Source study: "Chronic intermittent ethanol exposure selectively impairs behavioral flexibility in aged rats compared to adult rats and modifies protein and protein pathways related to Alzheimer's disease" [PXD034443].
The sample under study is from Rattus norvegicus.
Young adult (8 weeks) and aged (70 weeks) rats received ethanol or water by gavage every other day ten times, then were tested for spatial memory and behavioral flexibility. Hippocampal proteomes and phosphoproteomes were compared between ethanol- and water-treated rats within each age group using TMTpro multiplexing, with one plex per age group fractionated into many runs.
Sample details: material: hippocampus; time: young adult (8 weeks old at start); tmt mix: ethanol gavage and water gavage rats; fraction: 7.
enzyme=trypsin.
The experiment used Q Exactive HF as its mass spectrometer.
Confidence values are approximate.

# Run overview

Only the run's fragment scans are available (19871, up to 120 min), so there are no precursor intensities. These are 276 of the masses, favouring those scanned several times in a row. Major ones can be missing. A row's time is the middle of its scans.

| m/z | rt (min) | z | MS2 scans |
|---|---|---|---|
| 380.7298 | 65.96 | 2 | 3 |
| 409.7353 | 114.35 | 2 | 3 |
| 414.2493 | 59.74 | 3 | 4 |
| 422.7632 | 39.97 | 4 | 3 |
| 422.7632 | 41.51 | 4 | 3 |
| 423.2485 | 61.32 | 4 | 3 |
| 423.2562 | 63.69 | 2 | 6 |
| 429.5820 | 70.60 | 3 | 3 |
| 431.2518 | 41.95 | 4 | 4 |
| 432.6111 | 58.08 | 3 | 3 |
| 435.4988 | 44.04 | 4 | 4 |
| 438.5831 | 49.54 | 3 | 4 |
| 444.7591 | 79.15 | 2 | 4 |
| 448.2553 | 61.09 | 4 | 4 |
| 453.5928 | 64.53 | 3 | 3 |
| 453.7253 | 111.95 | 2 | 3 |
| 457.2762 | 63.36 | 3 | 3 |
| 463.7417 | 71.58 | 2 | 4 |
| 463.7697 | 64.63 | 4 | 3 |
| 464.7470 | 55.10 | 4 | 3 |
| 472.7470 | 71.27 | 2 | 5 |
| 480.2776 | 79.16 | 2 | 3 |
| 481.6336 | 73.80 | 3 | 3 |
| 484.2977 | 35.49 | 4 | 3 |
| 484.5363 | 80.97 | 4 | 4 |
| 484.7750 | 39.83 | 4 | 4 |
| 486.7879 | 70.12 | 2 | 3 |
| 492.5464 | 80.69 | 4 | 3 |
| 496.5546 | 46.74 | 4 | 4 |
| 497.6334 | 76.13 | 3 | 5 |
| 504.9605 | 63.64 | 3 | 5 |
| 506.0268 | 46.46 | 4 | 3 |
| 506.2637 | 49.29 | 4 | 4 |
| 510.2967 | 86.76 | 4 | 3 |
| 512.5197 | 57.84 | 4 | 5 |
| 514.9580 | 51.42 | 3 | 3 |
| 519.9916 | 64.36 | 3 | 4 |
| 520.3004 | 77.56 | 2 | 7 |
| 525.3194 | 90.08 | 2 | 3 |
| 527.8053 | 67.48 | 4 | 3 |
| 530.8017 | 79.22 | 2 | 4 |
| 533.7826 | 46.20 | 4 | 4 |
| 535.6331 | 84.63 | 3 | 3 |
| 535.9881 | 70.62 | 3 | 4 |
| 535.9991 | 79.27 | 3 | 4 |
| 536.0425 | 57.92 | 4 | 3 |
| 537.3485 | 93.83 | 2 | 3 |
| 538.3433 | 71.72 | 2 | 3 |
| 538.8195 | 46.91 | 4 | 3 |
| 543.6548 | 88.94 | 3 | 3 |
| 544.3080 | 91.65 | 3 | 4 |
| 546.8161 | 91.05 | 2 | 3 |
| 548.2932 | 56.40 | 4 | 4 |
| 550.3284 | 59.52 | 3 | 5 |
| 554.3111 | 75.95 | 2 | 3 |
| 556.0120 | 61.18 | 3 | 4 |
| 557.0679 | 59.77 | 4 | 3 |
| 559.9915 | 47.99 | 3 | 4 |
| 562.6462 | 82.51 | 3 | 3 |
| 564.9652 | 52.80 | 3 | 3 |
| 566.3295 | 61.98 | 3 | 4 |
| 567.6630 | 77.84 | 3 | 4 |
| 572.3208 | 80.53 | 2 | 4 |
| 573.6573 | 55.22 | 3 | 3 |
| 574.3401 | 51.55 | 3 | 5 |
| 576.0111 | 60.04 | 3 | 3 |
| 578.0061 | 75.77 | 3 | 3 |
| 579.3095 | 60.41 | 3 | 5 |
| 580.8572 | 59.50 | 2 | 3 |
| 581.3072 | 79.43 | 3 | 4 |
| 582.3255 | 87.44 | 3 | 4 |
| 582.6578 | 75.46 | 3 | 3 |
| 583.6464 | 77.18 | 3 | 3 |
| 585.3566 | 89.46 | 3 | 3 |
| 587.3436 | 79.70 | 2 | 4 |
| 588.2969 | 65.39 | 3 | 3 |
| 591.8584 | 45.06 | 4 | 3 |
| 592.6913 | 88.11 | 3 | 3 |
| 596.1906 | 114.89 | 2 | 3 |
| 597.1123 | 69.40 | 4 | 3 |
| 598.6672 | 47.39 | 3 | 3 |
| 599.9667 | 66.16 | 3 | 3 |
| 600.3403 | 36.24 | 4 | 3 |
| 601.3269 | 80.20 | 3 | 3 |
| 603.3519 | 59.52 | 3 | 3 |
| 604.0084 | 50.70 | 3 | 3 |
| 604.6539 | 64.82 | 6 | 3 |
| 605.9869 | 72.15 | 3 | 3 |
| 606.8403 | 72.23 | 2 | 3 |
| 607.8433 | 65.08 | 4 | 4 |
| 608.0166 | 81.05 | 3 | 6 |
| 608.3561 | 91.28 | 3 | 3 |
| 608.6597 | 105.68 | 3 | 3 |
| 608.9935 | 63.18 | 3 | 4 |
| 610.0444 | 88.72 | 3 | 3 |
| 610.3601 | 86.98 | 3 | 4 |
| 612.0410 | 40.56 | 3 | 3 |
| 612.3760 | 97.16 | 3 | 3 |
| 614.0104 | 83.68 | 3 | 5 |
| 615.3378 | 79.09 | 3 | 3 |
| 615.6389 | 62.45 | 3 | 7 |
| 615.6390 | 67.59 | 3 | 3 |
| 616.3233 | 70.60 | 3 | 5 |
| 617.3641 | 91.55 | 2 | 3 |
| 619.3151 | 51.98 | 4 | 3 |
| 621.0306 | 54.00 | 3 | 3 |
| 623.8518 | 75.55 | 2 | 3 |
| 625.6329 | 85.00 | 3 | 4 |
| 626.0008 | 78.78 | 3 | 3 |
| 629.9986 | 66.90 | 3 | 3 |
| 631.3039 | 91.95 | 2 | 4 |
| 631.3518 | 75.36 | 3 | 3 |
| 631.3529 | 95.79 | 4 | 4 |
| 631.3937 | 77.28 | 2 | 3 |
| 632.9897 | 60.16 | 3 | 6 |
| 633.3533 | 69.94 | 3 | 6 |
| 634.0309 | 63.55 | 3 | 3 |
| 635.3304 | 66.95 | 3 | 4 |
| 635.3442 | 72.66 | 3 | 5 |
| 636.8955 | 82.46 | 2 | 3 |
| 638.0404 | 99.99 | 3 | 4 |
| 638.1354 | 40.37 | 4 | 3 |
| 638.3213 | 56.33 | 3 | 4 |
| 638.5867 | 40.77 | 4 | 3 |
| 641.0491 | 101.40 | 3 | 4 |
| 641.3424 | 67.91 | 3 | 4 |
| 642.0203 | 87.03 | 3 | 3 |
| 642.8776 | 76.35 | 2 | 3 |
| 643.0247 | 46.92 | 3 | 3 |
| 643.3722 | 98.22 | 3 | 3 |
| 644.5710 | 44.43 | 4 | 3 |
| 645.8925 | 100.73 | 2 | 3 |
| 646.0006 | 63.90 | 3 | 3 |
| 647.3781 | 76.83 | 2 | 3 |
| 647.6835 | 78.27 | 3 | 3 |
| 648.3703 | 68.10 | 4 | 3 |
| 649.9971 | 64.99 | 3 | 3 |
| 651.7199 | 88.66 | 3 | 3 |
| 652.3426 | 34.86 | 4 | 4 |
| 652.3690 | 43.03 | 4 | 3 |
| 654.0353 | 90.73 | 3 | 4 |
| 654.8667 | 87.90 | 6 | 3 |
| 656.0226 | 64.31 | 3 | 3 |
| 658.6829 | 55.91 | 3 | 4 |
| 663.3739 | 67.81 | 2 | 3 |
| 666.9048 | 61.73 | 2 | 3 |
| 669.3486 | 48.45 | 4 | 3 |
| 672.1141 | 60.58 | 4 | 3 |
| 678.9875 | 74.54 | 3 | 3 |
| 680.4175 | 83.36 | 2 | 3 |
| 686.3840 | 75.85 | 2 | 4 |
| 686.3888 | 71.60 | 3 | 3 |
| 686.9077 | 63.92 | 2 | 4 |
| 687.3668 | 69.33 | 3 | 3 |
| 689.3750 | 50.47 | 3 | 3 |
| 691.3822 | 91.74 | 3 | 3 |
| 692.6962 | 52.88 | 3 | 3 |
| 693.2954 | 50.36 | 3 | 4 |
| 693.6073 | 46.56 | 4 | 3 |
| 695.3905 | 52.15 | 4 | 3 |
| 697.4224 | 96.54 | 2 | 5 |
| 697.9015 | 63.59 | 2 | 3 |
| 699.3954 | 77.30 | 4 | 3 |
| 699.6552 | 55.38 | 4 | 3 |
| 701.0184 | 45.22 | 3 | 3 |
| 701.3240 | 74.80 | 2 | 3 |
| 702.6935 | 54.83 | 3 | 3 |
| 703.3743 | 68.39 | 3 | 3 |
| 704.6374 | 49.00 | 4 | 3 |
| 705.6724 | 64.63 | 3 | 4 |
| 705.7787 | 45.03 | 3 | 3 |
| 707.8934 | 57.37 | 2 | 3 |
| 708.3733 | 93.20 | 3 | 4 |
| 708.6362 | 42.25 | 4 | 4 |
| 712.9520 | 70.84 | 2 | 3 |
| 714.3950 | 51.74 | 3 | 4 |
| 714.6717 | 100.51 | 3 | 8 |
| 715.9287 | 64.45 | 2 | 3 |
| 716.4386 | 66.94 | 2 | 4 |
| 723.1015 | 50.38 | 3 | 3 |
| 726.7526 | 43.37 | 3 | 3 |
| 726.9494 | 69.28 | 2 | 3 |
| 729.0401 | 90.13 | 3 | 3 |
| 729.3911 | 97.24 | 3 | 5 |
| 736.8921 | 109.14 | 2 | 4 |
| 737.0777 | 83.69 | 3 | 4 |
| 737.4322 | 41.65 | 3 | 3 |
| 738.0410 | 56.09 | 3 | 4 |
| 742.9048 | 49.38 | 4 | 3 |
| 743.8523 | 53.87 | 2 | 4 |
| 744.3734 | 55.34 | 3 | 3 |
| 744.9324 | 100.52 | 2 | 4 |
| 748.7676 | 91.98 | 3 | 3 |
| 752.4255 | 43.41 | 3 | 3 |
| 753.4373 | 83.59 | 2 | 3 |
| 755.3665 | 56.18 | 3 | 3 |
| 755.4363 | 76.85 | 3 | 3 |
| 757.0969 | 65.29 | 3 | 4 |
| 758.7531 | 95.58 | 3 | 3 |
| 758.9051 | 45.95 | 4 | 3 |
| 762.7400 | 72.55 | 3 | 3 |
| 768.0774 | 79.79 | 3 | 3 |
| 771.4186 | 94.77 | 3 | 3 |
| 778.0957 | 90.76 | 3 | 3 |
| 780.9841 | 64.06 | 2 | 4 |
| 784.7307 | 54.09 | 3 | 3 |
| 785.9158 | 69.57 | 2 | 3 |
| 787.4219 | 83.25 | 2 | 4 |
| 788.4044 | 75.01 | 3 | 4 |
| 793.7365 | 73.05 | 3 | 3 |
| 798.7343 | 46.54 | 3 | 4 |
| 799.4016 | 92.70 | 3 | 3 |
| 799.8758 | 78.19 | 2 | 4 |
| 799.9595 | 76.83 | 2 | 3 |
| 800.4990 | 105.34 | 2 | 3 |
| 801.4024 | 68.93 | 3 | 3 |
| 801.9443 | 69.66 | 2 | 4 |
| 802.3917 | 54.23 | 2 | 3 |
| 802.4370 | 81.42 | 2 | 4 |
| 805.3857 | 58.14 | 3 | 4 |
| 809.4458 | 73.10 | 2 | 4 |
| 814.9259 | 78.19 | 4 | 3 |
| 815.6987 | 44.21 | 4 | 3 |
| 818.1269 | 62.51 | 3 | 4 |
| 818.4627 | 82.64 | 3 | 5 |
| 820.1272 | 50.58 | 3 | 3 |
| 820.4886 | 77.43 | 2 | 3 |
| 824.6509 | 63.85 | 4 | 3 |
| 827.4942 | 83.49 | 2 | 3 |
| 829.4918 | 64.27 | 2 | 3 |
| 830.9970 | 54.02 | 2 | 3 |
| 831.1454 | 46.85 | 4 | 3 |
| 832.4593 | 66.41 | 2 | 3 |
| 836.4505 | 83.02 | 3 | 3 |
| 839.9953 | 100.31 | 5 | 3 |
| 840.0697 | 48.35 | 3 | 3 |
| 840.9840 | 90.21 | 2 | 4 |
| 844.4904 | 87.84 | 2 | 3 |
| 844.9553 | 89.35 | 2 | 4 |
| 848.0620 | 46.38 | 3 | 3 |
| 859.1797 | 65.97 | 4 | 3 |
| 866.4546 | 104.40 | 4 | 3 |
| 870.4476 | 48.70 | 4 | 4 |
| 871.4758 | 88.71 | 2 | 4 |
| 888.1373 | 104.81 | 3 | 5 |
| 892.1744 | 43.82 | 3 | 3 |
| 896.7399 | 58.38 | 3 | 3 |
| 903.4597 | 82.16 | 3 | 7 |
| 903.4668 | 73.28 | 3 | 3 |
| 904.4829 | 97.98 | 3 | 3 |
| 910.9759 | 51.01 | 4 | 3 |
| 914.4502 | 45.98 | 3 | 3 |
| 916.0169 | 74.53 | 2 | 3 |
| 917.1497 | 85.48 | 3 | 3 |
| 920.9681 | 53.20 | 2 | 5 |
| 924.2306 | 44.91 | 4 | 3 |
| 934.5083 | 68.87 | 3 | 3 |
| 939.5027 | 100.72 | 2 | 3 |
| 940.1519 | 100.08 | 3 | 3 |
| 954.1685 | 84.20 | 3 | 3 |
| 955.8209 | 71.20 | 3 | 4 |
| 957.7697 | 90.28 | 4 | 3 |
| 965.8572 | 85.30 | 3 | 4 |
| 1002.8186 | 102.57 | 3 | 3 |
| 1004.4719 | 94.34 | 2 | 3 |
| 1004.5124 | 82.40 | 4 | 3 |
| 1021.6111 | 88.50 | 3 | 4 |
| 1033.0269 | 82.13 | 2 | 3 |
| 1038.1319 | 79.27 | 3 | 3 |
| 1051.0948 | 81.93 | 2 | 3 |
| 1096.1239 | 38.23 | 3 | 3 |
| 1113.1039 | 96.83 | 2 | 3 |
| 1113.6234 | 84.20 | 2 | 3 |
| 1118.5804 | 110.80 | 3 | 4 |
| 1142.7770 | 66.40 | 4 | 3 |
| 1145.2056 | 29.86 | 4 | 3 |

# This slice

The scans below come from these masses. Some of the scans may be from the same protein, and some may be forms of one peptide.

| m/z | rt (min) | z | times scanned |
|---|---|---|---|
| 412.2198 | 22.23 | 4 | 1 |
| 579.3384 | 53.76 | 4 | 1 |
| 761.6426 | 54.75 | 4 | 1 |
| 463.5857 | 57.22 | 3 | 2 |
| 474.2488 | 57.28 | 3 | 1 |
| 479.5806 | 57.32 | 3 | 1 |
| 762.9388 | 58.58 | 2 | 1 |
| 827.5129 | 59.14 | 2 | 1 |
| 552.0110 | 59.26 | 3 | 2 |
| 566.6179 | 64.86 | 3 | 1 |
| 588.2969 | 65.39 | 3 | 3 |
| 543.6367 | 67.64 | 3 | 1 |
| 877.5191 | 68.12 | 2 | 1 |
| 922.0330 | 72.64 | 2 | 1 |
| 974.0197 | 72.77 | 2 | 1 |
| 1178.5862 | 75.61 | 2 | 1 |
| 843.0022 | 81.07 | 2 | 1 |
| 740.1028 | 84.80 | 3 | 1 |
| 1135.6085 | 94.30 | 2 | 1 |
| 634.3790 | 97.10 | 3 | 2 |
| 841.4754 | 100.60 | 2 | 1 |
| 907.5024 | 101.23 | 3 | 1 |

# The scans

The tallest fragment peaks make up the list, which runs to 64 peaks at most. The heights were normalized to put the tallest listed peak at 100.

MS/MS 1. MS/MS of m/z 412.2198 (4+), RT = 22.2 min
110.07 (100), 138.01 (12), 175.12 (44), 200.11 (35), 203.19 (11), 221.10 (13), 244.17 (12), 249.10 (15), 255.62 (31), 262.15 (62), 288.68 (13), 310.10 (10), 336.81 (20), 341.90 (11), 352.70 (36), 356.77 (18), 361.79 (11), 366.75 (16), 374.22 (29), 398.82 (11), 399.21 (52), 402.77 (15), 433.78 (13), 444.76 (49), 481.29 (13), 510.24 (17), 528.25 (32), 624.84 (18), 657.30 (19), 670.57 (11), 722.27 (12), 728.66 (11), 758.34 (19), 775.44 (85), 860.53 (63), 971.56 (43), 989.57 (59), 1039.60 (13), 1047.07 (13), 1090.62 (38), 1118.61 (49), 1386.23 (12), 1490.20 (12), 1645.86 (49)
Rank 1: (+304.21)-RDQALTEEHSR [99%]
From: Alpha-actinin-1 (Actn1, Q9Z1P2)
Peak labels:
y1 175.12
y2 262.15
y3 399.21
y3^2+ 200.11
y4 528.25
y5 657.30
y6 758.34
b2^2+ 288.68
b3^2+ 352.70
b4 775.44
b5^2+ 444.76
b6 989.57
b7 1118.61
y4-H2O 510.24
y4-H2O^2+ 255.62
b6-H2O 971.56
a7 1090.62
precursor 1645.86
immonium H 110.07

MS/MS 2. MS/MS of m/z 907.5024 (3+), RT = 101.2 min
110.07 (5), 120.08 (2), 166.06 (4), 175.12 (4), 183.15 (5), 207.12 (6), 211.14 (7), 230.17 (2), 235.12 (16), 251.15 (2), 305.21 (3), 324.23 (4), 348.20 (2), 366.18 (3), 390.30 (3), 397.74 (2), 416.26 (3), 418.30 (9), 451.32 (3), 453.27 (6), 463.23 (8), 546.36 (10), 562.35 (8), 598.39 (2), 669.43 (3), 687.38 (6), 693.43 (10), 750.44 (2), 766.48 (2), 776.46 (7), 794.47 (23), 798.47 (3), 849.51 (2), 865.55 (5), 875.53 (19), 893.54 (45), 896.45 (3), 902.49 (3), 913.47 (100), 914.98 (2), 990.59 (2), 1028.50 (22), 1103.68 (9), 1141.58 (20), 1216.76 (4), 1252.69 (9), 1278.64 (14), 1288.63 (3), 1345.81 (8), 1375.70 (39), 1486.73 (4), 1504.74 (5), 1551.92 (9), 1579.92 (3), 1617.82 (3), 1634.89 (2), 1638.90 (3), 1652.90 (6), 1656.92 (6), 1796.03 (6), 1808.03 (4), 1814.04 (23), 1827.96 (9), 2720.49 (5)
Rank 1: (+304.21)-IQFTVPLLEPHLDPEAAEQIR [99%]
From: Protein phosphatase 1 regulatory subunit 1A (Ppp1r1a, P19103)
Peak labels:
y1 175.12
y3 416.26
y6 687.38
y8 913.47
y9 1028.50
y10 1141.58
y11 1278.64
y12 1375.70
y13 1504.74
y14 1617.82
y16 1827.96
b1 418.30
b2 546.36
b3 693.43
b4 794.47
b5 893.54
b6 990.59
b7 1103.68
b8 1216.76
b9 1345.81
b11 1579.92
b13 1808.03
y8-NH3 896.45
y13-H2O 1486.73
b4-H2O 776.46
b5-H2O 875.53
a1 390.30
a4 766.48
a5 865.55
a11 1551.92
precursor 2720.49
int PL-CO 183.15
int PH-CO 207.12
int PL 211.14
int PH 235.12
int HL 251.15
int PLL 324.23
int PHL 348.20
int HLD 366.18
int PLLE 453.27
int PHLD 463.23
immonium H 110.07
immonium F 120.08
tag ion 305.21

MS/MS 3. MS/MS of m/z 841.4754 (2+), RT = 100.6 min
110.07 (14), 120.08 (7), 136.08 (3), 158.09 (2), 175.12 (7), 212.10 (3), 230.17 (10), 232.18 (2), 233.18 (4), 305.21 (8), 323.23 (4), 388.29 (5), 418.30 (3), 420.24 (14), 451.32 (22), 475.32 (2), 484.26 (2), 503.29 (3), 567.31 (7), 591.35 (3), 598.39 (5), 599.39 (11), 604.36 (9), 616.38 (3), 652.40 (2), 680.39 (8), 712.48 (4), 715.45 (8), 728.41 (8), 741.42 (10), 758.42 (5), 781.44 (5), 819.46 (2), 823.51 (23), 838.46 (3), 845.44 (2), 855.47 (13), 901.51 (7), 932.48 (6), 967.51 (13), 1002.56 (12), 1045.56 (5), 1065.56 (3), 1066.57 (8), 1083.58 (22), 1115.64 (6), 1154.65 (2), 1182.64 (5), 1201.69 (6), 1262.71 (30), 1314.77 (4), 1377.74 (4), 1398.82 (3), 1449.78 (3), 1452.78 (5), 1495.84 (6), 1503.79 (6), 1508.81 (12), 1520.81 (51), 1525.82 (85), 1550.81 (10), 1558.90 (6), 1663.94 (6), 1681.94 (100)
Rank 1: (+304.21)-DFITGEVISALGR [99%]
From: Actin binding LIM protein family, member 3 (Ablim3, A0ABK0M3S5)
Peak labels:
y1 175.12
y5 503.29
y6 616.38
y7 715.45
y9 901.51
y10 1002.56
y11 1115.64
y12 1262.71
b1 420.24
b2 567.31
b3 680.39
b4 781.44
b5 838.46
b6 967.51
b7 1066.57
y1-NH3 158.09
a3 652.40
precursor 1681.94
immonium F 120.08
tag ion 305.21

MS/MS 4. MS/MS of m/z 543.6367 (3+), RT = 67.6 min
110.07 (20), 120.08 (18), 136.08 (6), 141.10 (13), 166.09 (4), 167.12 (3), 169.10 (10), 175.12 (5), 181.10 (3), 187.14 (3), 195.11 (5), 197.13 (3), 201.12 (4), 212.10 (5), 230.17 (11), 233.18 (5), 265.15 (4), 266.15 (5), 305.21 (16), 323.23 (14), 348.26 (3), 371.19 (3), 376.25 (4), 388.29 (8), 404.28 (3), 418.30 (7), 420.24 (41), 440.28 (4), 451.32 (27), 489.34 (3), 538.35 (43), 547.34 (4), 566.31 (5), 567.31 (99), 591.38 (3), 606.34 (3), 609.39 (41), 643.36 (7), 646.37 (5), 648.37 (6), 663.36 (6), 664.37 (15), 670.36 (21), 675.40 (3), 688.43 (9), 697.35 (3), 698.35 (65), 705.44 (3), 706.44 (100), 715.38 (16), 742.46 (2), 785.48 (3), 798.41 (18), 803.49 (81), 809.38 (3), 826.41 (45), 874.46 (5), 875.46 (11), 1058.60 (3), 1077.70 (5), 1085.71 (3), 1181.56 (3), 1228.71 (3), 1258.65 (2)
Rank 1: (+304.21)-DFMQPPASK(+304.21) [99%]
From: Protein MON2 homolog (Mon2, D3ZCG3)
Peak labels:
y1 451.32
y2 538.35
y3 609.39
y4 706.44
y5 803.49
b1 420.24
b2 567.31
b3 698.35
b4 826.41
y3-H2O 591.38
y4-H2O 688.43
y5-H2O 785.48
b4-NH3 809.38
a3 670.36
a4 798.41
int PA-CO 141.10
int PP-CO 167.12
int PA 169.10
int PP 195.11
int PPA 266.15
immonium F 120.08
tag ion 305.21

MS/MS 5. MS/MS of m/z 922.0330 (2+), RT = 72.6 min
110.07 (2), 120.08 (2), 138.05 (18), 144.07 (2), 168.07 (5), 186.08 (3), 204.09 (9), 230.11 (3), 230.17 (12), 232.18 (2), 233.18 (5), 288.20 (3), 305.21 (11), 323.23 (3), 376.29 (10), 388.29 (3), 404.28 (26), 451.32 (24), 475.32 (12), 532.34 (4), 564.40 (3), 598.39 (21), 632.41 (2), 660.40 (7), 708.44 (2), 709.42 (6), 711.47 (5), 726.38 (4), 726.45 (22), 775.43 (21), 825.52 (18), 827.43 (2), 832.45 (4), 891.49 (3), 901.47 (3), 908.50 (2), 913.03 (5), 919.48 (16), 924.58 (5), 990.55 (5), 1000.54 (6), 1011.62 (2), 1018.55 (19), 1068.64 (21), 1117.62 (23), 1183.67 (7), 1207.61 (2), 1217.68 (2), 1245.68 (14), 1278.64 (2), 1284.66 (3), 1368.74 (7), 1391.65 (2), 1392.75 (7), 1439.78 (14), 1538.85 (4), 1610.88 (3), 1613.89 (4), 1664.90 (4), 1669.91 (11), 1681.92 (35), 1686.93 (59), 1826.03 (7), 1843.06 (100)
Rank 1: (+304.21)-VAGQDGSVVQFK(+304.21) [99%]
From: Small ubiquitin-related modifier 3 (Sumo3, Q5XIF4) (or a close relative)
Peak labels:
y1 451.32
y2 598.39
y3 726.45
y4 825.52
y5 924.58
y6 1011.62
y7 1068.64
y8 1183.67
y10 1368.74
y11 1439.78
b1 404.28
b2 475.32
b3 532.34
b4 660.40
b5 775.43
b6 832.45
b7 919.48
b8 1018.55
b9 1117.62
b10 1245.68
b11 1392.75
y3-H2O 708.44
y3-NH3 709.42
b7-H2O 901.47
b8-H2O 1000.54
a1 376.29
a4 632.41
a7 891.49
a8 990.55
a10 1217.68
precursor-H2O^2+ 913.03
precursor 1843.06
immonium F 120.08
tag ion 305.21

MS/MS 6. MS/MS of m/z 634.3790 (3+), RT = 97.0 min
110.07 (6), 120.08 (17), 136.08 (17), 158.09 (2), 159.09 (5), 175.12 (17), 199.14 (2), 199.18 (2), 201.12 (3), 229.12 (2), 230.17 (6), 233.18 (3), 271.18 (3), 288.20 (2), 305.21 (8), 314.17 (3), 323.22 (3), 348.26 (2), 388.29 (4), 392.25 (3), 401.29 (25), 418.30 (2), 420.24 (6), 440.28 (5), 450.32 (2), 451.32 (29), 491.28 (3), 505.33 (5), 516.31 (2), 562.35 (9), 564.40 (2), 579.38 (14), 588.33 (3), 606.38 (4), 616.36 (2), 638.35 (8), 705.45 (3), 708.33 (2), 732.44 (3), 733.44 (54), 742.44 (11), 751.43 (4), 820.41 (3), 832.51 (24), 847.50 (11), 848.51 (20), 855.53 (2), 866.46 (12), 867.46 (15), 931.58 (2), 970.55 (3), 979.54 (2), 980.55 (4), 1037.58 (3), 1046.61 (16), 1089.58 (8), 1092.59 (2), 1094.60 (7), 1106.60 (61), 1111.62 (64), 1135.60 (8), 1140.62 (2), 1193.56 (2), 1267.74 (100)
Rank 1: (+304.21)-SLEVVVDLYQK(+304.21) [99%]
From: Protein MON2 homolog (Mon2, D3ZCG3)
Peak labels:
y1 451.32
y2 579.38
y3 742.44
y4 855.53
y5 970.55
b1 392.25
b2 505.33
b4 733.44
b5 832.51
b6 931.58
b7 1046.61
y2-NH3 562.35
b3-H2O 616.36
a3 606.38
a4 705.45
int VV 199.14
int EV-CO 201.12
int EV 229.12
int VVD 314.17
immonium Y 136.08
tag ion 305.21

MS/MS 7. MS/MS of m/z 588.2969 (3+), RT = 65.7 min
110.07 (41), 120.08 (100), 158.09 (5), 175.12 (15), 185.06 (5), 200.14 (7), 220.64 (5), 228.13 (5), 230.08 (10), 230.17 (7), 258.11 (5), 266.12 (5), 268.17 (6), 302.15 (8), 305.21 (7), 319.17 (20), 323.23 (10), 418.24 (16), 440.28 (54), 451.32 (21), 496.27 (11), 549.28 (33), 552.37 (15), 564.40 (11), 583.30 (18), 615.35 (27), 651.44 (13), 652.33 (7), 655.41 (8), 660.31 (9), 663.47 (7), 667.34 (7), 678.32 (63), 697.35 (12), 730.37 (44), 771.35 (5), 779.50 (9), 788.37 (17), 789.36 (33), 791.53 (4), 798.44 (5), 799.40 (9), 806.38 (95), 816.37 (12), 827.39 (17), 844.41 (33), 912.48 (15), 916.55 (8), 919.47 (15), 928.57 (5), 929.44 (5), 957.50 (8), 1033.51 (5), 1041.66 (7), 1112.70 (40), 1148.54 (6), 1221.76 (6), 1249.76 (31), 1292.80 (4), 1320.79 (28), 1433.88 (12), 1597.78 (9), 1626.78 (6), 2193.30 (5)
Rank 1: (+304.21)-FYDNIQEMVGSR [99%]
From: Sodium- and chloride-dependent GABA transporter 1 (Slc6a1, P23978)
Peak labels:
y1 175.12
y3 319.17
y4 418.24
y5 549.28
y6 678.32
y7 806.38
y8 919.47
y9 1033.51
y10 1148.54
b2 615.35
b3 730.37
b4 844.41
b5 957.50
y1-NH3 158.09
y3-NH3 302.15
y6-H2O 660.31
y7-H2O 788.37
y7-NH3 789.36
b4-NH3 827.39
int NI-CO 200.14
int NI 228.13
int DN 230.08
int QE 258.11
immonium F 120.08
tag ion 305.21

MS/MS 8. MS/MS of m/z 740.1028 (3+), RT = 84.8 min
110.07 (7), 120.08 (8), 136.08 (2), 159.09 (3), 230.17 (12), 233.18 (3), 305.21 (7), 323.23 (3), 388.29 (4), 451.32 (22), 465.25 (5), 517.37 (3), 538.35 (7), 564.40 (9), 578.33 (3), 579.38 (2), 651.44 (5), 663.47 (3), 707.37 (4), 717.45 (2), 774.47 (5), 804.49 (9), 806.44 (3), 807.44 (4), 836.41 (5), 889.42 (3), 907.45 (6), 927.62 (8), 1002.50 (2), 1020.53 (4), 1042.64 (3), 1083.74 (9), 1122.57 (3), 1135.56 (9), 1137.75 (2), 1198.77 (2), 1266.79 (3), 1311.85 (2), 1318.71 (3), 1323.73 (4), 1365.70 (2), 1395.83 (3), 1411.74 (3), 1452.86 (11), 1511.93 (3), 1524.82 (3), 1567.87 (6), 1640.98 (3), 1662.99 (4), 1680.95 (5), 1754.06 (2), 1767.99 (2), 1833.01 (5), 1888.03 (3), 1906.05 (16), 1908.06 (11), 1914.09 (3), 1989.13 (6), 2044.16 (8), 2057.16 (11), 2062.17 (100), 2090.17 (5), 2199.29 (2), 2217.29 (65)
Rank 1: (+304.21)-C(+57.02)IEEAIDK(+304.21)LSK(+304.21) [99%]
From: Glutamine synthetase (Glul, P09606)
Peak labels:
y1 451.32
y2 538.35
y3 651.44
y4 1083.74
y5 1198.77
y6 1311.85
y8 1511.93
y9 1640.98
y10 1754.06
b1 465.25
b2 578.33
b3 707.37
b4 836.41
b5 907.45
b6 1020.53
b7 1135.56
b8 1567.87
b9 1680.95
b10 1767.99
tag ion 305.21

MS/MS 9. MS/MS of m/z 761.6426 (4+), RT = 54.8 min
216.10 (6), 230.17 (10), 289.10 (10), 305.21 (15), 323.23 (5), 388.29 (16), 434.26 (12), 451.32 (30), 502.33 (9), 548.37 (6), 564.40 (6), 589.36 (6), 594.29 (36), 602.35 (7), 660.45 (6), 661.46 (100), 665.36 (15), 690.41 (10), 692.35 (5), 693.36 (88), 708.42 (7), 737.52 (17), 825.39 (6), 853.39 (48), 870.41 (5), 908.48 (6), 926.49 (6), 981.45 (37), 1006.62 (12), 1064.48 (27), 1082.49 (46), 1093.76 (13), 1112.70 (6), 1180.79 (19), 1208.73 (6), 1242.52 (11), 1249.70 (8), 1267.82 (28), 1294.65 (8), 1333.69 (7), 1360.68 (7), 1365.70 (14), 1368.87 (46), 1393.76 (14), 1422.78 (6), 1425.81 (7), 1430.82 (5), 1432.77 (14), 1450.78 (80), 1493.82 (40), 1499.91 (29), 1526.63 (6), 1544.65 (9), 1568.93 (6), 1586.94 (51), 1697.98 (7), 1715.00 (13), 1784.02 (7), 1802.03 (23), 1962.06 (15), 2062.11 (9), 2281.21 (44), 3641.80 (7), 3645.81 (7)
Rank 1: (+304.21)-EC(+57.02)VC(+57.02)QTC(+57.02)SQSMTSSK(+304.21)PIK(+304.21) [99%]
From: Actin binding LIM protein family, member 3 (Ablim3, A0ABK0M3S5)
Peak labels:
y1 451.32
y2 564.40
y3 661.46
y4 1093.76
y5 1180.79
y6 1267.82
y7 1368.87
y8 1499.91
y9 1586.94
y10 1715.00
y11 1802.03
y12 1962.06
b1 434.26
b2 594.29
b3 693.36
b4 853.39
b5 981.45
b6 1082.49
b7 1242.52
b10 1544.65
y9-H2O 1568.93
y10-NH3 1697.98
y11-H2O 1784.02
b6-H2O 1064.48
b10-H2O 1526.63
a3 665.36
a4 825.39
int SQ 216.10
int C(+57.02)Q 289.10
int TSSK(+304.21) 708.42
tag ion 305.21

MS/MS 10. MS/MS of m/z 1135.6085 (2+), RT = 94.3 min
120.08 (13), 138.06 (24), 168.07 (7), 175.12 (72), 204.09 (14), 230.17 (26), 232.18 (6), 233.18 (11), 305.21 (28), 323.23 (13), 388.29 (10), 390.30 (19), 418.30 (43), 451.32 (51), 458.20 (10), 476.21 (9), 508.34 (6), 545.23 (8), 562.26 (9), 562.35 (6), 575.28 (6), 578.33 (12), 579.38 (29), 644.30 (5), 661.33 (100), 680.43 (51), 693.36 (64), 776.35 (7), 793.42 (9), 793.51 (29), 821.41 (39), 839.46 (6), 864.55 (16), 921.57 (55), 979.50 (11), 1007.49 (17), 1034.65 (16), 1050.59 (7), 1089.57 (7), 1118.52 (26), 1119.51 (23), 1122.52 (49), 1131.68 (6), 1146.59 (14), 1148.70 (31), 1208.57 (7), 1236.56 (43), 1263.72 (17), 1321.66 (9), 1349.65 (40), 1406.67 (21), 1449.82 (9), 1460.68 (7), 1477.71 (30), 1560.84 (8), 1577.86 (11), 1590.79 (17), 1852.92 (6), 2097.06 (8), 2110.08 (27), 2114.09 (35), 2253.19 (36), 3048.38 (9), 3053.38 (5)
Rank 1: (+304.21)-IC(+57.02)DQWDNLGALTQK(+304.21) [99%]
From: Alpha-actinin-1 (Actn1, Q9Z1P2)
Peak labels:
y1 451.32
y2 579.38
y3 680.43
y4 793.51
y5 864.55
y6 921.57
y7 1034.65
y8 1148.70
y9 1263.72
y11 1577.86
y13 1852.92
b1 418.30
b2 578.33
b3 693.36
b4 821.41
b5 1007.49
b6 1122.52
b7 1236.56
b8 1349.65
b9 1406.67
b10 1477.71
b11 1590.79
y2-NH3 562.35
y8-NH3 1131.68
y11-NH3 1560.84
b10-NH3 1460.68
a1 390.30
a4 793.42
a5 979.50
a7 1208.57
a8 1321.66
tag ion 305.21

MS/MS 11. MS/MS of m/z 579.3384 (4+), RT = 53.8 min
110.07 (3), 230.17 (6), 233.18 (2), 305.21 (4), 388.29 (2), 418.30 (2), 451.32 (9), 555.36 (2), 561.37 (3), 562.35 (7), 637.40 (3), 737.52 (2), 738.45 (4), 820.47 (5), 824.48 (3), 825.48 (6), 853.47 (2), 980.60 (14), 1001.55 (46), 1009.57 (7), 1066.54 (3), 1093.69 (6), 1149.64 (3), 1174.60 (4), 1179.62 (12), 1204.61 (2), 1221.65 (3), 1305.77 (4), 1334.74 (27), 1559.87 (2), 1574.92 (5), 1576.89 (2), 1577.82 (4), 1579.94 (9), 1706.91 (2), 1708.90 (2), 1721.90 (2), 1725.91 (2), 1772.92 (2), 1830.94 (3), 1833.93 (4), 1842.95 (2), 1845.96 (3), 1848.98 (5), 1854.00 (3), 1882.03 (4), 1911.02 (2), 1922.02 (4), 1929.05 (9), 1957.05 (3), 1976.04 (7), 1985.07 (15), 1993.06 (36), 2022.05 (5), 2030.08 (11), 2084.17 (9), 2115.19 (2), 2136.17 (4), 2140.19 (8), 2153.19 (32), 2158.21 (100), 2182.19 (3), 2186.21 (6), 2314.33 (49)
Rank 1: (+304.21)-K(+304.21)AGDLPDRDTWK(+304.21) [99%]
From: Sodium- and chloride-dependent GABA transporter 1 (Slc6a1, P23978)
Peak labels:
y1 451.32
y2 637.40
y3 738.45
y4 853.47
y5 1009.57
y7 1221.65
y8 1334.74
y11 1577.82
b1 737.52
b4 980.60
b5 1093.69
b7 1305.77
b9 1576.89
b9-NH3 1559.87
precursor 2314.33
tag ion 305.21

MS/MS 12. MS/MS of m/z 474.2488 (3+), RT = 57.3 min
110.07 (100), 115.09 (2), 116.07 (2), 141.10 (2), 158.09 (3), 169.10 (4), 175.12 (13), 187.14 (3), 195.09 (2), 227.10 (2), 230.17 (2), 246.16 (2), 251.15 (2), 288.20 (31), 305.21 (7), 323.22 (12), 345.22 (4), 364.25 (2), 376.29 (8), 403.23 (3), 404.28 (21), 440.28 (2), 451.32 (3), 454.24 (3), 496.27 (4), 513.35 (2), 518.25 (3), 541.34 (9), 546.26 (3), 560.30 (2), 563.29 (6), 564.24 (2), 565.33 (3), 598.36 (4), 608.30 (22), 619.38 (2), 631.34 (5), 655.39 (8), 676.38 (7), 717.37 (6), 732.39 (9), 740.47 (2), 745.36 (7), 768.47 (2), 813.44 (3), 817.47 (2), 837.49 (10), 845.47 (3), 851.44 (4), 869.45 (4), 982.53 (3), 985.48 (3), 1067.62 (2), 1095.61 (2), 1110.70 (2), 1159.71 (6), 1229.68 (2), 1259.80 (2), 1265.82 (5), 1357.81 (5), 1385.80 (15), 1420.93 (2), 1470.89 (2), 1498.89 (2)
Rank 1: (+304.21)-MGDHLW(+31.99)VAR [90%]
From: Glutamine synthetase (Glul, P09606)
Peak labels:
y1 175.12
y2 246.16
y3 345.22
y4 563.29
y5 676.38
y6 813.44
y8 985.48
b3 608.30
b4 745.36
y1-NH3 158.09
y4-NH3 546.26
a4 717.37
int HL 251.15
immonium H 110.07
tag ion 305.21

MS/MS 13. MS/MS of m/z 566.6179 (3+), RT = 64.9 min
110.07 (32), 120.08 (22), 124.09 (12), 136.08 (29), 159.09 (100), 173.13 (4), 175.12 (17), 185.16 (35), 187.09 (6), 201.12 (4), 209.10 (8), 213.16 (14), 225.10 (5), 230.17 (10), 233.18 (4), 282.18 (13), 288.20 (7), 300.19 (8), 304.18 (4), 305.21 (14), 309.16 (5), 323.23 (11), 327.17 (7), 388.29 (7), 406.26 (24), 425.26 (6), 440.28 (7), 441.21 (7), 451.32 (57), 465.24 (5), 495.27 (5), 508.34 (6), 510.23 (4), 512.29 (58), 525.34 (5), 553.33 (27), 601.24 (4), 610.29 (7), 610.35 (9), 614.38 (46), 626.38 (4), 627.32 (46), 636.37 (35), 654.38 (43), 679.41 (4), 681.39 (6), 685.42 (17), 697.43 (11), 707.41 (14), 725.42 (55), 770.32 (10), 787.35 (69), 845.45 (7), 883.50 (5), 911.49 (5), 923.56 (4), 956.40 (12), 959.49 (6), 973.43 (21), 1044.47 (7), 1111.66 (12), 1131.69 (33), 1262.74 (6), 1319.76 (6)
Rank 1: (+304.21)-TFTAWC(+57.02)N(+0.98)SHLR [99%]
From: Alpha-actinin-1 (Actn1, Q9Z1P2) (or a close relative)
Peak labels:
y1 175.12
y2 288.20
y3 425.26
y4 512.29
y5 627.32
y6 787.35
y7 973.43
y8 1044.47
b1 406.26
b2 553.33
b3 654.38
b4 725.42
b5 911.49
y4-NH3 495.27
y5-NH3 610.29
y6-NH3 770.32
y7-NH3 956.40
b3-H2O 636.37
b4-H2O 707.41
a2 525.34
a3 626.38
a4 697.43
a5 883.50
int SH 225.10
immonium H 110.07
immonium F 120.08
immonium W 159.09
tag ion 305.21

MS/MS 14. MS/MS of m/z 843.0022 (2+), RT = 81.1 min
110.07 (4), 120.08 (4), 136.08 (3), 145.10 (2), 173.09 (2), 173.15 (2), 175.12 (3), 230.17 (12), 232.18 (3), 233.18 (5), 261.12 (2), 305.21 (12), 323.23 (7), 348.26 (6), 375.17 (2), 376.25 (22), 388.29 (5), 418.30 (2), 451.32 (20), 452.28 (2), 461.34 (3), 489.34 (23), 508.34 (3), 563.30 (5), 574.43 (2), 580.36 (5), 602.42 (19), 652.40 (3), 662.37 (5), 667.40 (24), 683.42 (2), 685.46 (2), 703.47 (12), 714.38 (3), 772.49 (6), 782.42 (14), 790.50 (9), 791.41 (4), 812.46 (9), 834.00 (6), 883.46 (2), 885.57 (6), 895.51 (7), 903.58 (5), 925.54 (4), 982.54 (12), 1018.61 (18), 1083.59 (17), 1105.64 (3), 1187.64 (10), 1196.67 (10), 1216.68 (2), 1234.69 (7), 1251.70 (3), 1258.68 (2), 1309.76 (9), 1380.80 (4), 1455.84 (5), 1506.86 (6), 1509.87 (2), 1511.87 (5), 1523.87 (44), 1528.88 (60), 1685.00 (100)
Rank 1: (+304.21)-ALLTSIDSEK(+304.21) [99%]
From: Secretogranin-3 (Scg3, P47868)
Peak labels:
y1 451.32
y2 580.36
y3 667.40
y4 782.42
y5 895.51
y6 982.54
y7 1083.59
y8 1196.67
y9 1309.76
b1 376.25
b2 489.34
b3 602.42
b4 703.47
b5 790.50
b6 903.58
b7 1018.61
b8 1105.64
b9 1234.69
b4-H2O 685.46
b5-H2O 772.49
b6-H2O 885.57
b9-H2O 1216.68
a1 348.26
a2 461.34
a3 574.43
precursor-H2O^2+ 834.00
precursor 1685.00
tag ion 305.21

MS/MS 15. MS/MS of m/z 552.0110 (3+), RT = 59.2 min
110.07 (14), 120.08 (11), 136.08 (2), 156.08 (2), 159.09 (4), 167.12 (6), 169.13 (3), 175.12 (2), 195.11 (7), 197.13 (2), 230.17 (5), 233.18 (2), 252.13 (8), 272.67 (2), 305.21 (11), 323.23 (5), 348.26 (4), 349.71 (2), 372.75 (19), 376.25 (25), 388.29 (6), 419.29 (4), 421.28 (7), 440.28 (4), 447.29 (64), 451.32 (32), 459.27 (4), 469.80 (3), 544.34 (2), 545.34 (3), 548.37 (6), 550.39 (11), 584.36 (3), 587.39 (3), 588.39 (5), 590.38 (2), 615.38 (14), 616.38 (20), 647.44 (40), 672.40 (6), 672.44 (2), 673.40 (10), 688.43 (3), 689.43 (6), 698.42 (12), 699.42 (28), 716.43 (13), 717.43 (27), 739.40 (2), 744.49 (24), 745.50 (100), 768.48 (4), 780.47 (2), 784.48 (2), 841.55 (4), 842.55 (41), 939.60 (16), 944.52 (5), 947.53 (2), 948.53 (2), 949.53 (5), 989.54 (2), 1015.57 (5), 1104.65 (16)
Rank 1: (+304.21)-AAPATPPPPVK(+304.21) [99%]
From: NCK interacting protein with SH3 domain (Nckipsd, D3ZWX4)
Peak labels:
y1 451.32
y2 550.39
y3 647.44
y4 744.49
y4^2+ 372.75
y5 841.55
y5^2+ 421.28
y6^2+ 469.80
b1 376.25
b2 447.29
b3 544.34
b4 615.38
b5 716.43
b5-H2O 698.42
a1 348.26
a2 419.29
a4 587.39
a5 688.43
int PP-CO 167.12
int PV-CO 169.13
int PP 195.11
int PV 197.13
tag ion 305.21

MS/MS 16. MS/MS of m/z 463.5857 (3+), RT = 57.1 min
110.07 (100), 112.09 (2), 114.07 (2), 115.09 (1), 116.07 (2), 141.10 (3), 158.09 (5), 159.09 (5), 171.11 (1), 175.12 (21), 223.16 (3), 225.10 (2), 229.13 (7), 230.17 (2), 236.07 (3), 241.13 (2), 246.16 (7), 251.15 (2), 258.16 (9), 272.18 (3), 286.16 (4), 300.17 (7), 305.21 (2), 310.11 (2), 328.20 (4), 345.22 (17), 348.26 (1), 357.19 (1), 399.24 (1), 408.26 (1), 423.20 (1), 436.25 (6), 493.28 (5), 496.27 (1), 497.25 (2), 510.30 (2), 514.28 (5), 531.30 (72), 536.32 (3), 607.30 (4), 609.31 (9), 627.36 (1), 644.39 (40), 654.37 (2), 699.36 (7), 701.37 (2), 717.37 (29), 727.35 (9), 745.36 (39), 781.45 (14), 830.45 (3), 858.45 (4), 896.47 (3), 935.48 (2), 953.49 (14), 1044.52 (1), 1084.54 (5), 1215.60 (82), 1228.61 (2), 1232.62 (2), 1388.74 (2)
Compared with scan 12, the neutral mass is about 31.99 Da lighter. Shared peaks include that scan's b4, y1, y2 and y3. Shifted by that mass: scan 12's y4 to 531.30, y5 to 644.39, y6 to 781.45, y8 to 953.49.
Rank 1: (+304.21)-MGDHLWVAR [99%]
From: Glutamine synthetase (Glul, P09606)
Peak labels:
y1 175.12
y2 246.16
y3 345.22
y4 531.30
y5 644.39
y6 781.45
y7 896.47
y8 953.49
b1 436.25
b2 493.28
b4 745.36
b5 858.45
b6 1044.52
y1-NH3 158.09
y2-NH3 229.13
y3-NH3 328.20
y4-NH3 514.28
y5-NH3 627.36
y8-H2O 935.48
b4-H2O 727.35
a1 408.26
a4 717.37
a5 830.45
precursor 1388.74
int VA 171.11
int HL-CO 223.16
int HL 251.15
int WV-CO 258.16
int LW-CO 272.18
int WV 286.16
int LW 300.17
int GDH 310.11
int WVA 357.19
int LWV 399.24
int GDHL 423.20
immonium H 110.07
immonium R-NH3 112.09
immonium W 159.09
tag ion 305.21

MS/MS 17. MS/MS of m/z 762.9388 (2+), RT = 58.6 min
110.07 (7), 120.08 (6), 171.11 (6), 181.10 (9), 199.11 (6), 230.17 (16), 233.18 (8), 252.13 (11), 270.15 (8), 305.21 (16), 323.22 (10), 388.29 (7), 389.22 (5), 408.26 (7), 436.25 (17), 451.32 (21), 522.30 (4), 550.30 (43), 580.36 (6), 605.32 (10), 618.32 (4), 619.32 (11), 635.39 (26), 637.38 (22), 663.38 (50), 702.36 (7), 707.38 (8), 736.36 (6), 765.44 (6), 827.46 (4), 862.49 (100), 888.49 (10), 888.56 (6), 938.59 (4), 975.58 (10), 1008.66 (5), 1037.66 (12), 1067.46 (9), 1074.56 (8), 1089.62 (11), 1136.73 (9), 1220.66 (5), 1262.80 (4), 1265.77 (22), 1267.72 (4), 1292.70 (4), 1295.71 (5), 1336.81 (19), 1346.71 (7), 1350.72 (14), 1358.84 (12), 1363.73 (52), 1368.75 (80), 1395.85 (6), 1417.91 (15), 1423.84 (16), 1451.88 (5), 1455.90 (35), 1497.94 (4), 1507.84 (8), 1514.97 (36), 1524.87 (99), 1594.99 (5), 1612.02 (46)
Rank 1: (+304.21)-MNLPQGEK(+304.21) [99%]
From: Glutamine synthetase (Glul, P09606)
Peak labels:
y1 451.32
y2 580.36
y3 637.38
y4 765.44
y5 862.49
y6 975.58
y7 1089.62
b1 436.25
b2 550.30
b3 663.38
b5 888.49
b7 1074.56
a1 408.26
a2 522.30
a3 635.39
precursor 1524.87
tag ion 305.21

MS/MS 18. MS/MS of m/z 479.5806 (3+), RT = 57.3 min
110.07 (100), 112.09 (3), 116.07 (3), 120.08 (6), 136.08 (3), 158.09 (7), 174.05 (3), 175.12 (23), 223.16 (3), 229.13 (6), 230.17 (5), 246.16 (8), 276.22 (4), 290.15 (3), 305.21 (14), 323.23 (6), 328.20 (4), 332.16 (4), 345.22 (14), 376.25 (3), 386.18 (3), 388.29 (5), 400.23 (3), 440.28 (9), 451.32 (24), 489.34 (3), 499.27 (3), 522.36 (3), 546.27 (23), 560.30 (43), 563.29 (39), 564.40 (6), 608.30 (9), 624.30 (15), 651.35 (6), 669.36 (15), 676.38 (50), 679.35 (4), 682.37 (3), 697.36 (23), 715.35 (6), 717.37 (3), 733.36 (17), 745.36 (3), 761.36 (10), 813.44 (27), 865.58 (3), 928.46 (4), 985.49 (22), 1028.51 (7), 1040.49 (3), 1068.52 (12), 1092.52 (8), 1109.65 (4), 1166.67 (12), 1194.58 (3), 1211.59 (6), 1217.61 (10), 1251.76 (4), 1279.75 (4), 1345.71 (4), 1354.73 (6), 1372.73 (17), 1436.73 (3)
Compared with scan 12, this peptide measures about 16.00 Da heavier. The peaks in common include that scan's y1, y2, y3, y4, y5, y6 and y8. Moved by the same mass: scan 12's b3 to 624.30, b4 to 761.36.
Rank 1: (+304.21)-M(+15.99)GDHLW(+31.99)VAR [90%]
From: Glutamine synthetase (Glul, P09606)
Peak labels:
y1 175.12
y2 246.16
y3 345.22
y4 563.29
y5 676.38
y6 813.44
y7 928.46
y8 985.49
b3 624.30
b4 761.36
y1-NH3 158.09
y2-NH3 229.13
y3-NH3 328.20
y4-NH3 546.27
b3-CH4SO 560.30
b4-CH4SO 697.36
b6-CH4SO 1028.51
a4 733.36
precursor 1436.73
int LW(+31.99) 332.16
immonium H 110.07
immonium R-NH3 112.09
tag ion 305.21

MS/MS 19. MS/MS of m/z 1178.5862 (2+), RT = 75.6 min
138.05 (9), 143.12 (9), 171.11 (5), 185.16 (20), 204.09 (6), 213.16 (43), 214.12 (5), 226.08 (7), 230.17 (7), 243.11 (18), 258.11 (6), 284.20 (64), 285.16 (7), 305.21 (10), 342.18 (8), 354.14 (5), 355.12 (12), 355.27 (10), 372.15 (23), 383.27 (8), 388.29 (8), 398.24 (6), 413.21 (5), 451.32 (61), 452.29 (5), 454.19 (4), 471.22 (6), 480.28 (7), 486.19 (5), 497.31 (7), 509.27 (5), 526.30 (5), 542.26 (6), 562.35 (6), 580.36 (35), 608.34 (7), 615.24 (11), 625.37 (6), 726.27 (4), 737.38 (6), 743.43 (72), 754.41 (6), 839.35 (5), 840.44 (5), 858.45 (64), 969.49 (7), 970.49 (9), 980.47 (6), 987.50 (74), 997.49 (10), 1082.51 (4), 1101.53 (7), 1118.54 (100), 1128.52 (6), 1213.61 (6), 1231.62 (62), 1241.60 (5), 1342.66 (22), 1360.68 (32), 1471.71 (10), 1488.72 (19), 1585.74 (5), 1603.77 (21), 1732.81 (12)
Rank 1: VLAVNQENEQLMEDYEK(+304.21) [99%]
From: Alpha-actinin-1 (Actn1, Q9Z1P2)
Peak labels:
y1 451.32
y2 580.36
y3 743.43
y4 858.45
y5 987.50
y6 1118.54
y7 1231.62
y9 1488.72
b2 213.16
b3 284.20
b4 383.27
b5 497.31
b6 625.37
b7 754.41
b9 997.49
y2-H2O 562.35
y4-H2O 840.44
y5-H2O 969.49
y7-H2O 1213.61
y8-NH3 1342.66
y10-NH3 1585.74
b5-NH3 480.28
b6-NH3 608.34
b7-NH3 737.38
b9-NH3 980.47
a2 185.16
a4 355.27
int AV-CO 143.12
int AV 171.11
int VN 214.12
int NQ 243.11
int QE 258.11
int AVN 285.16
int VNQ 342.18
int NQE-H2O 354.14
int NQE 372.15
int LAVN 398.24
int AVNQ 413.21
int VNQE 471.22
int NQEN 486.19
tag ion 305.21

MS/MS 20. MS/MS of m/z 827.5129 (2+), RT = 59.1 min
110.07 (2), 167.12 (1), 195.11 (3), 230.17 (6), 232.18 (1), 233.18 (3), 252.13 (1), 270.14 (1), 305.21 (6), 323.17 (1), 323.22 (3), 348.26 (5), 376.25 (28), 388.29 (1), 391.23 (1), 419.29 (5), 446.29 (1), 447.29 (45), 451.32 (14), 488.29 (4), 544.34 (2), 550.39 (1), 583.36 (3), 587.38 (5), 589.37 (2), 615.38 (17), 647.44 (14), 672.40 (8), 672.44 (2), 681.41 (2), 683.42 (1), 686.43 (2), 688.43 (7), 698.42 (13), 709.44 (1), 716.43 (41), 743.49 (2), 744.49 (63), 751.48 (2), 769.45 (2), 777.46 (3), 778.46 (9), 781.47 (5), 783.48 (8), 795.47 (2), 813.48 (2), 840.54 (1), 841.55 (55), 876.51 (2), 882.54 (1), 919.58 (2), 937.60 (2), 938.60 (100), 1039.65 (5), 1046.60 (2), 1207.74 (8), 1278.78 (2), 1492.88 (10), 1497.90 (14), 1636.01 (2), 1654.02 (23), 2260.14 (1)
The same neutral mass as scan 15, in a different charge state and at about the same time. Recurring here: scan 15's b3, b4, b5, y1, y2, y3, y4 and y5.
Rank 1: (+304.21)-AAPATPPPPVK(+304.21) [99%]
From: NCK interacting protein with SH3 domain (Nckipsd, D3ZWX4)
Peak labels:
y1 451.32
y2 550.39
y3 647.44
y4 744.49
y5 841.55
y6 938.60
y7 1039.65
y9 1207.74
y10 1278.78
b1 376.25
b2 447.29
b3 544.34
b4 615.38
b5 716.43
b6 813.48
b5-H2O 698.42
b6-H2O 795.47
a1 348.26
a2 419.29
a4 587.38
a5 688.43
precursor 1654.02
int PP-CO 167.12
int PP 195.11
int PAT-H2O 252.13
int PAT 270.14
int PPPV 391.23
int PPPPV 488.29
tag ion 305.21

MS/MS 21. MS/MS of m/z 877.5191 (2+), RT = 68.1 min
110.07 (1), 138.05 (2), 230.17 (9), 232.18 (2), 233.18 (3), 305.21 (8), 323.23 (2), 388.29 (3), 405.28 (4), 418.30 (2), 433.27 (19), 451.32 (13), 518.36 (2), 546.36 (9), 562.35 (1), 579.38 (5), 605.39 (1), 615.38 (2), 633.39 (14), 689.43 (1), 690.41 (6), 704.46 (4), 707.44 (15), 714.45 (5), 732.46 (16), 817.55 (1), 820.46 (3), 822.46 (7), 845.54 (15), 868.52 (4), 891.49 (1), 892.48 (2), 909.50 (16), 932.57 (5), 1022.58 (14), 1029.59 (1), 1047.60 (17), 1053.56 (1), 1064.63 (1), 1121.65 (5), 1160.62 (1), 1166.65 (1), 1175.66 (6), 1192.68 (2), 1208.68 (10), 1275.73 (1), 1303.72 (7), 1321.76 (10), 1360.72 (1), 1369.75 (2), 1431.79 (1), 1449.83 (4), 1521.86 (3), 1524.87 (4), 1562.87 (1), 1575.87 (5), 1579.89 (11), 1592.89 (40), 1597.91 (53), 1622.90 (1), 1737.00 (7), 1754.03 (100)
Rank 1: (+304.21)-QLSVLSDQQK(+304.21) [99%]
From: Exportin-T (Xpot, A0A8I5ZT11)
Peak labels:
y1 451.32
y2 579.38
y3 707.44
y4 822.46
y5 909.50
y6 1022.58
y7 1121.65
y8 1208.68
y9 1321.76
b1 433.27
b2 546.36
b3 633.39
b4 732.46
b5 845.54
b6 932.57
b7 1047.60
b8 1175.66
b9 1303.72
y2-NH3 562.35
y3-H2O 689.43
y3-NH3 690.41
y5-H2O 891.49
y5-NH3 892.48
b3-H2O 615.38
b4-H2O 714.45
b7-H2O 1029.59
a1 405.28
a2 518.36
a3 605.39
a4 704.46
a5 817.55
a9 1275.73
precursor-H2O^2+ 868.52
precursor 1754.03
tag ion 305.21

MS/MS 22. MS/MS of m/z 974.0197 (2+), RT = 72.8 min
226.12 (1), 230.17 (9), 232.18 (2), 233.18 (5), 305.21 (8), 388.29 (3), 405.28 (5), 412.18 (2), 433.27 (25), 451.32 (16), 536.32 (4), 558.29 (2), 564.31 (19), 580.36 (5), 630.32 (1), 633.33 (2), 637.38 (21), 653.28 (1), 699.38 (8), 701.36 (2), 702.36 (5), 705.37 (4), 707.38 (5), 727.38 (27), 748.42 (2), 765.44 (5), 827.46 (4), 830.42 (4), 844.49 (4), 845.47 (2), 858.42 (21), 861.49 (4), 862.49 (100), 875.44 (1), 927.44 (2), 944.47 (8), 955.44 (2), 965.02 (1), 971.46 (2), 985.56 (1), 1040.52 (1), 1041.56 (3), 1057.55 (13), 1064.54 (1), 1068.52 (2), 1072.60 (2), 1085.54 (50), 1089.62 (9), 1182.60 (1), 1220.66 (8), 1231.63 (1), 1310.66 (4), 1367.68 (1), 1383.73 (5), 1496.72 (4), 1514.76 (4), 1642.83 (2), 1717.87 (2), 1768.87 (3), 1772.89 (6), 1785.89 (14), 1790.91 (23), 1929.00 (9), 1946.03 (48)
Against scan 17, this peptide measures about 422.16 Da heavier. Recurring here: scan 17's y1, y2, y3, y4, y5 and y7. Shifted by that mass: scan 17's b1 to 858.42 (b4 here), b3 to 1085.54 (b6 here), b5 to 1310.66 (b8 here), b7 to 1496.72 (b10 here).
Rank 1: (+304.21)-QMYMNLPQGEK(+304.21) [99%]
From: Glutamine synthetase (Glul, P09606)
Peak labels:
y1 451.32
y2 580.36
y3 637.38
y4 765.44
y5 862.49
y7 1089.62
y8 1220.66
y9 1383.73
y10 1514.76
b1 433.27
b2 564.31
b3 727.38
b4 858.42
b6 1085.54
b7 1182.60
b8 1310.66
b9 1367.68
b10 1496.72
y4-NH3 748.42
y5-H2O 844.49
y5-NH3 845.47
y7-NH3 1072.60
b5-NH3 955.44
b6-NH3 1068.52
a1 405.28
a2 536.32
a3 699.38
a4 830.42
a6 1057.55
precursor-H2O^2+ 965.02
int PQ 226.12
int PQGE 412.18
tag ion 305.21

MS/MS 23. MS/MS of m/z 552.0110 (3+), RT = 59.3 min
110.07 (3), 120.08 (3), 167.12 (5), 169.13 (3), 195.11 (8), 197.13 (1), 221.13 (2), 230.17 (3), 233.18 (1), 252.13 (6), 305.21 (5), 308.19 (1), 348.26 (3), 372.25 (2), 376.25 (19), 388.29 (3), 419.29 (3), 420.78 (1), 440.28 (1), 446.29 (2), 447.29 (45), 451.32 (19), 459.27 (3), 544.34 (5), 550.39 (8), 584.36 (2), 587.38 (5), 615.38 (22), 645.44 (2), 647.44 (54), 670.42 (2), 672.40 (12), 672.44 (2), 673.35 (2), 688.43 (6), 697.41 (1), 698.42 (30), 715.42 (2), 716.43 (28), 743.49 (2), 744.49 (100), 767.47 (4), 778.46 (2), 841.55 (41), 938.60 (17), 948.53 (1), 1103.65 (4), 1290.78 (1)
Same precursor as scan 15 and at about the same time. Recurring here: that scan's b3, b4, b5, y1, y2, y3, y4 and y5.
Rank 1: (+304.21)-AAPATPPPPVK(+304.21) [99%]
From: NCK interacting protein with SH3 domain (Nckipsd, D3ZWX4)
Peak labels:
y1 451.32
y2 550.39
y3 647.44
y4 744.49
y5 841.55
y6 938.60
b1 376.25
b2 447.29
b3 544.34
b4 615.38
b5 716.43
b5-H2O 698.42
a1 348.26
a2 419.29
a4 587.38
a5 688.43
int PP-CO 167.12
int PV-CO 169.13
int PP 195.11
int PV 197.13
tag ion 305.21

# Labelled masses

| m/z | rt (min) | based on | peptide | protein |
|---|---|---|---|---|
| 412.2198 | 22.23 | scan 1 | (+304.21)-RDQALTEEHSR | Actn1 |
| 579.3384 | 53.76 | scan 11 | (+304.21)-K(+304.21)AGDLPDRDTWK(+304.21) | Slc6a1 |
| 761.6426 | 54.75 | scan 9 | (+304.21)-EC(+57.02)VC(+57.02)QTC(+57.02)SQSMTSSK(+304.21)PIK(+304.21) | Ablim3 |
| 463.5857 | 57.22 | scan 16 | (+304.21)-MGDHLWVAR | Glul |
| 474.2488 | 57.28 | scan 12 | (+304.21)-MGDHLW(+31.99)VAR | Glul |
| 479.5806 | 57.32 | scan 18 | (+304.21)-M(+15.99)GDHLW(+31.99)VAR | Glul |
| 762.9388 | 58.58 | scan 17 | (+304.21)-MNLPQGEK(+304.21) | Glul |
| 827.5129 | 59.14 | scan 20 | (+304.21)-AAPATPPPPVK(+304.21) | Nckipsd |
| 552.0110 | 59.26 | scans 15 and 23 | (+304.21)-AAPATPPPPVK(+304.21) | Nckipsd |
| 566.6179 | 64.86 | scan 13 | (+304.21)-TFTAWC(+57.02)N(+0.98)SHLR | Actn1 (or a close relative) |
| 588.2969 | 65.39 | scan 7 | (+304.21)-FYDNIQEMVGSR | Slc6a1 |
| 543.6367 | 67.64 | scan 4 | (+304.21)-DFMQPPASK(+304.21) | Mon2 |
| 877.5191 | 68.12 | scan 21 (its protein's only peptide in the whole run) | (+304.21)-QLSVLSDQQK(+304.21) | Xpot (rests on one peptide) |
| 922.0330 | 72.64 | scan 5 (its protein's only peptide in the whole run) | (+304.21)-VAGQDGSVVQFK(+304.21) | Sumo3 (or a close relative) (rests on one peptide) |
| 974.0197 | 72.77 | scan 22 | (+304.21)-QMYMNLPQGEK(+304.21) | Glul |
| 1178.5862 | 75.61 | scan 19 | VLAVNQENEQLMEDYEK(+304.21) | Actn1 |
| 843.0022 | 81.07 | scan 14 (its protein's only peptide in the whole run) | (+304.21)-ALLTSIDSEK(+304.21) | Scg3 (rests on one peptide) |
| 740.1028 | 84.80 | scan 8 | (+304.21)-C(+57.02)IEEAIDK(+304.21)LSK(+304.21) | Glul |
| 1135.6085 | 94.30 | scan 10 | (+304.21)-IC(+57.02)DQWDNLGALTQK(+304.21) | Actn1 |
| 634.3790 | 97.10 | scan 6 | (+304.21)-SLEVVVDLYQK(+304.21) | Mon2 |
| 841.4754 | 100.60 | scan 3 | (+304.21)-DFITGEVISALGR | Ablim3 |
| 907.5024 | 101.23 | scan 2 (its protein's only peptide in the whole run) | (+304.21)-IQFTVPLLEPHLDPEAAEQIR | Ppp1r1a (rests on one peptide) |

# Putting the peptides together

- Scans 1, 10, 13 and 19: 4 peptides of Alpha-actinin-1 (Actn1, Q9Z1P2). These scans cover residues 36-46, 265-281, 479-492 and 614-624 of its 892 residues. 1 of the peptides could also come from a close relative.
- Scans 3 and 9: 2 peptides of Actin binding LIM protein family, member 3 (Ablim3, A0ABK0M3S5). These scans cover residues 84-96 and 124-141 of its 686 residues.
- Scans 4 and 6: 2 peptides of Protein MON2 homolog (Mon2, D3ZCG3). These scans cover residues 1411-1421 and 1701-1709 of its 1715 residues.
- Scans 7 and 11: 2 peptides of Sodium- and chloride-dependent GABA transporter 1 (Slc6a1, P23978). These scans cover residues 37-48 and 480-491 of its 599 residues.
- Scans 8, 12, 16, 17, 18 and 22: 4 peptides of Glutamine synthetase (Glul, P09606). These scans cover residues 15-25, 214-222 and 269-279 of its 373 residues.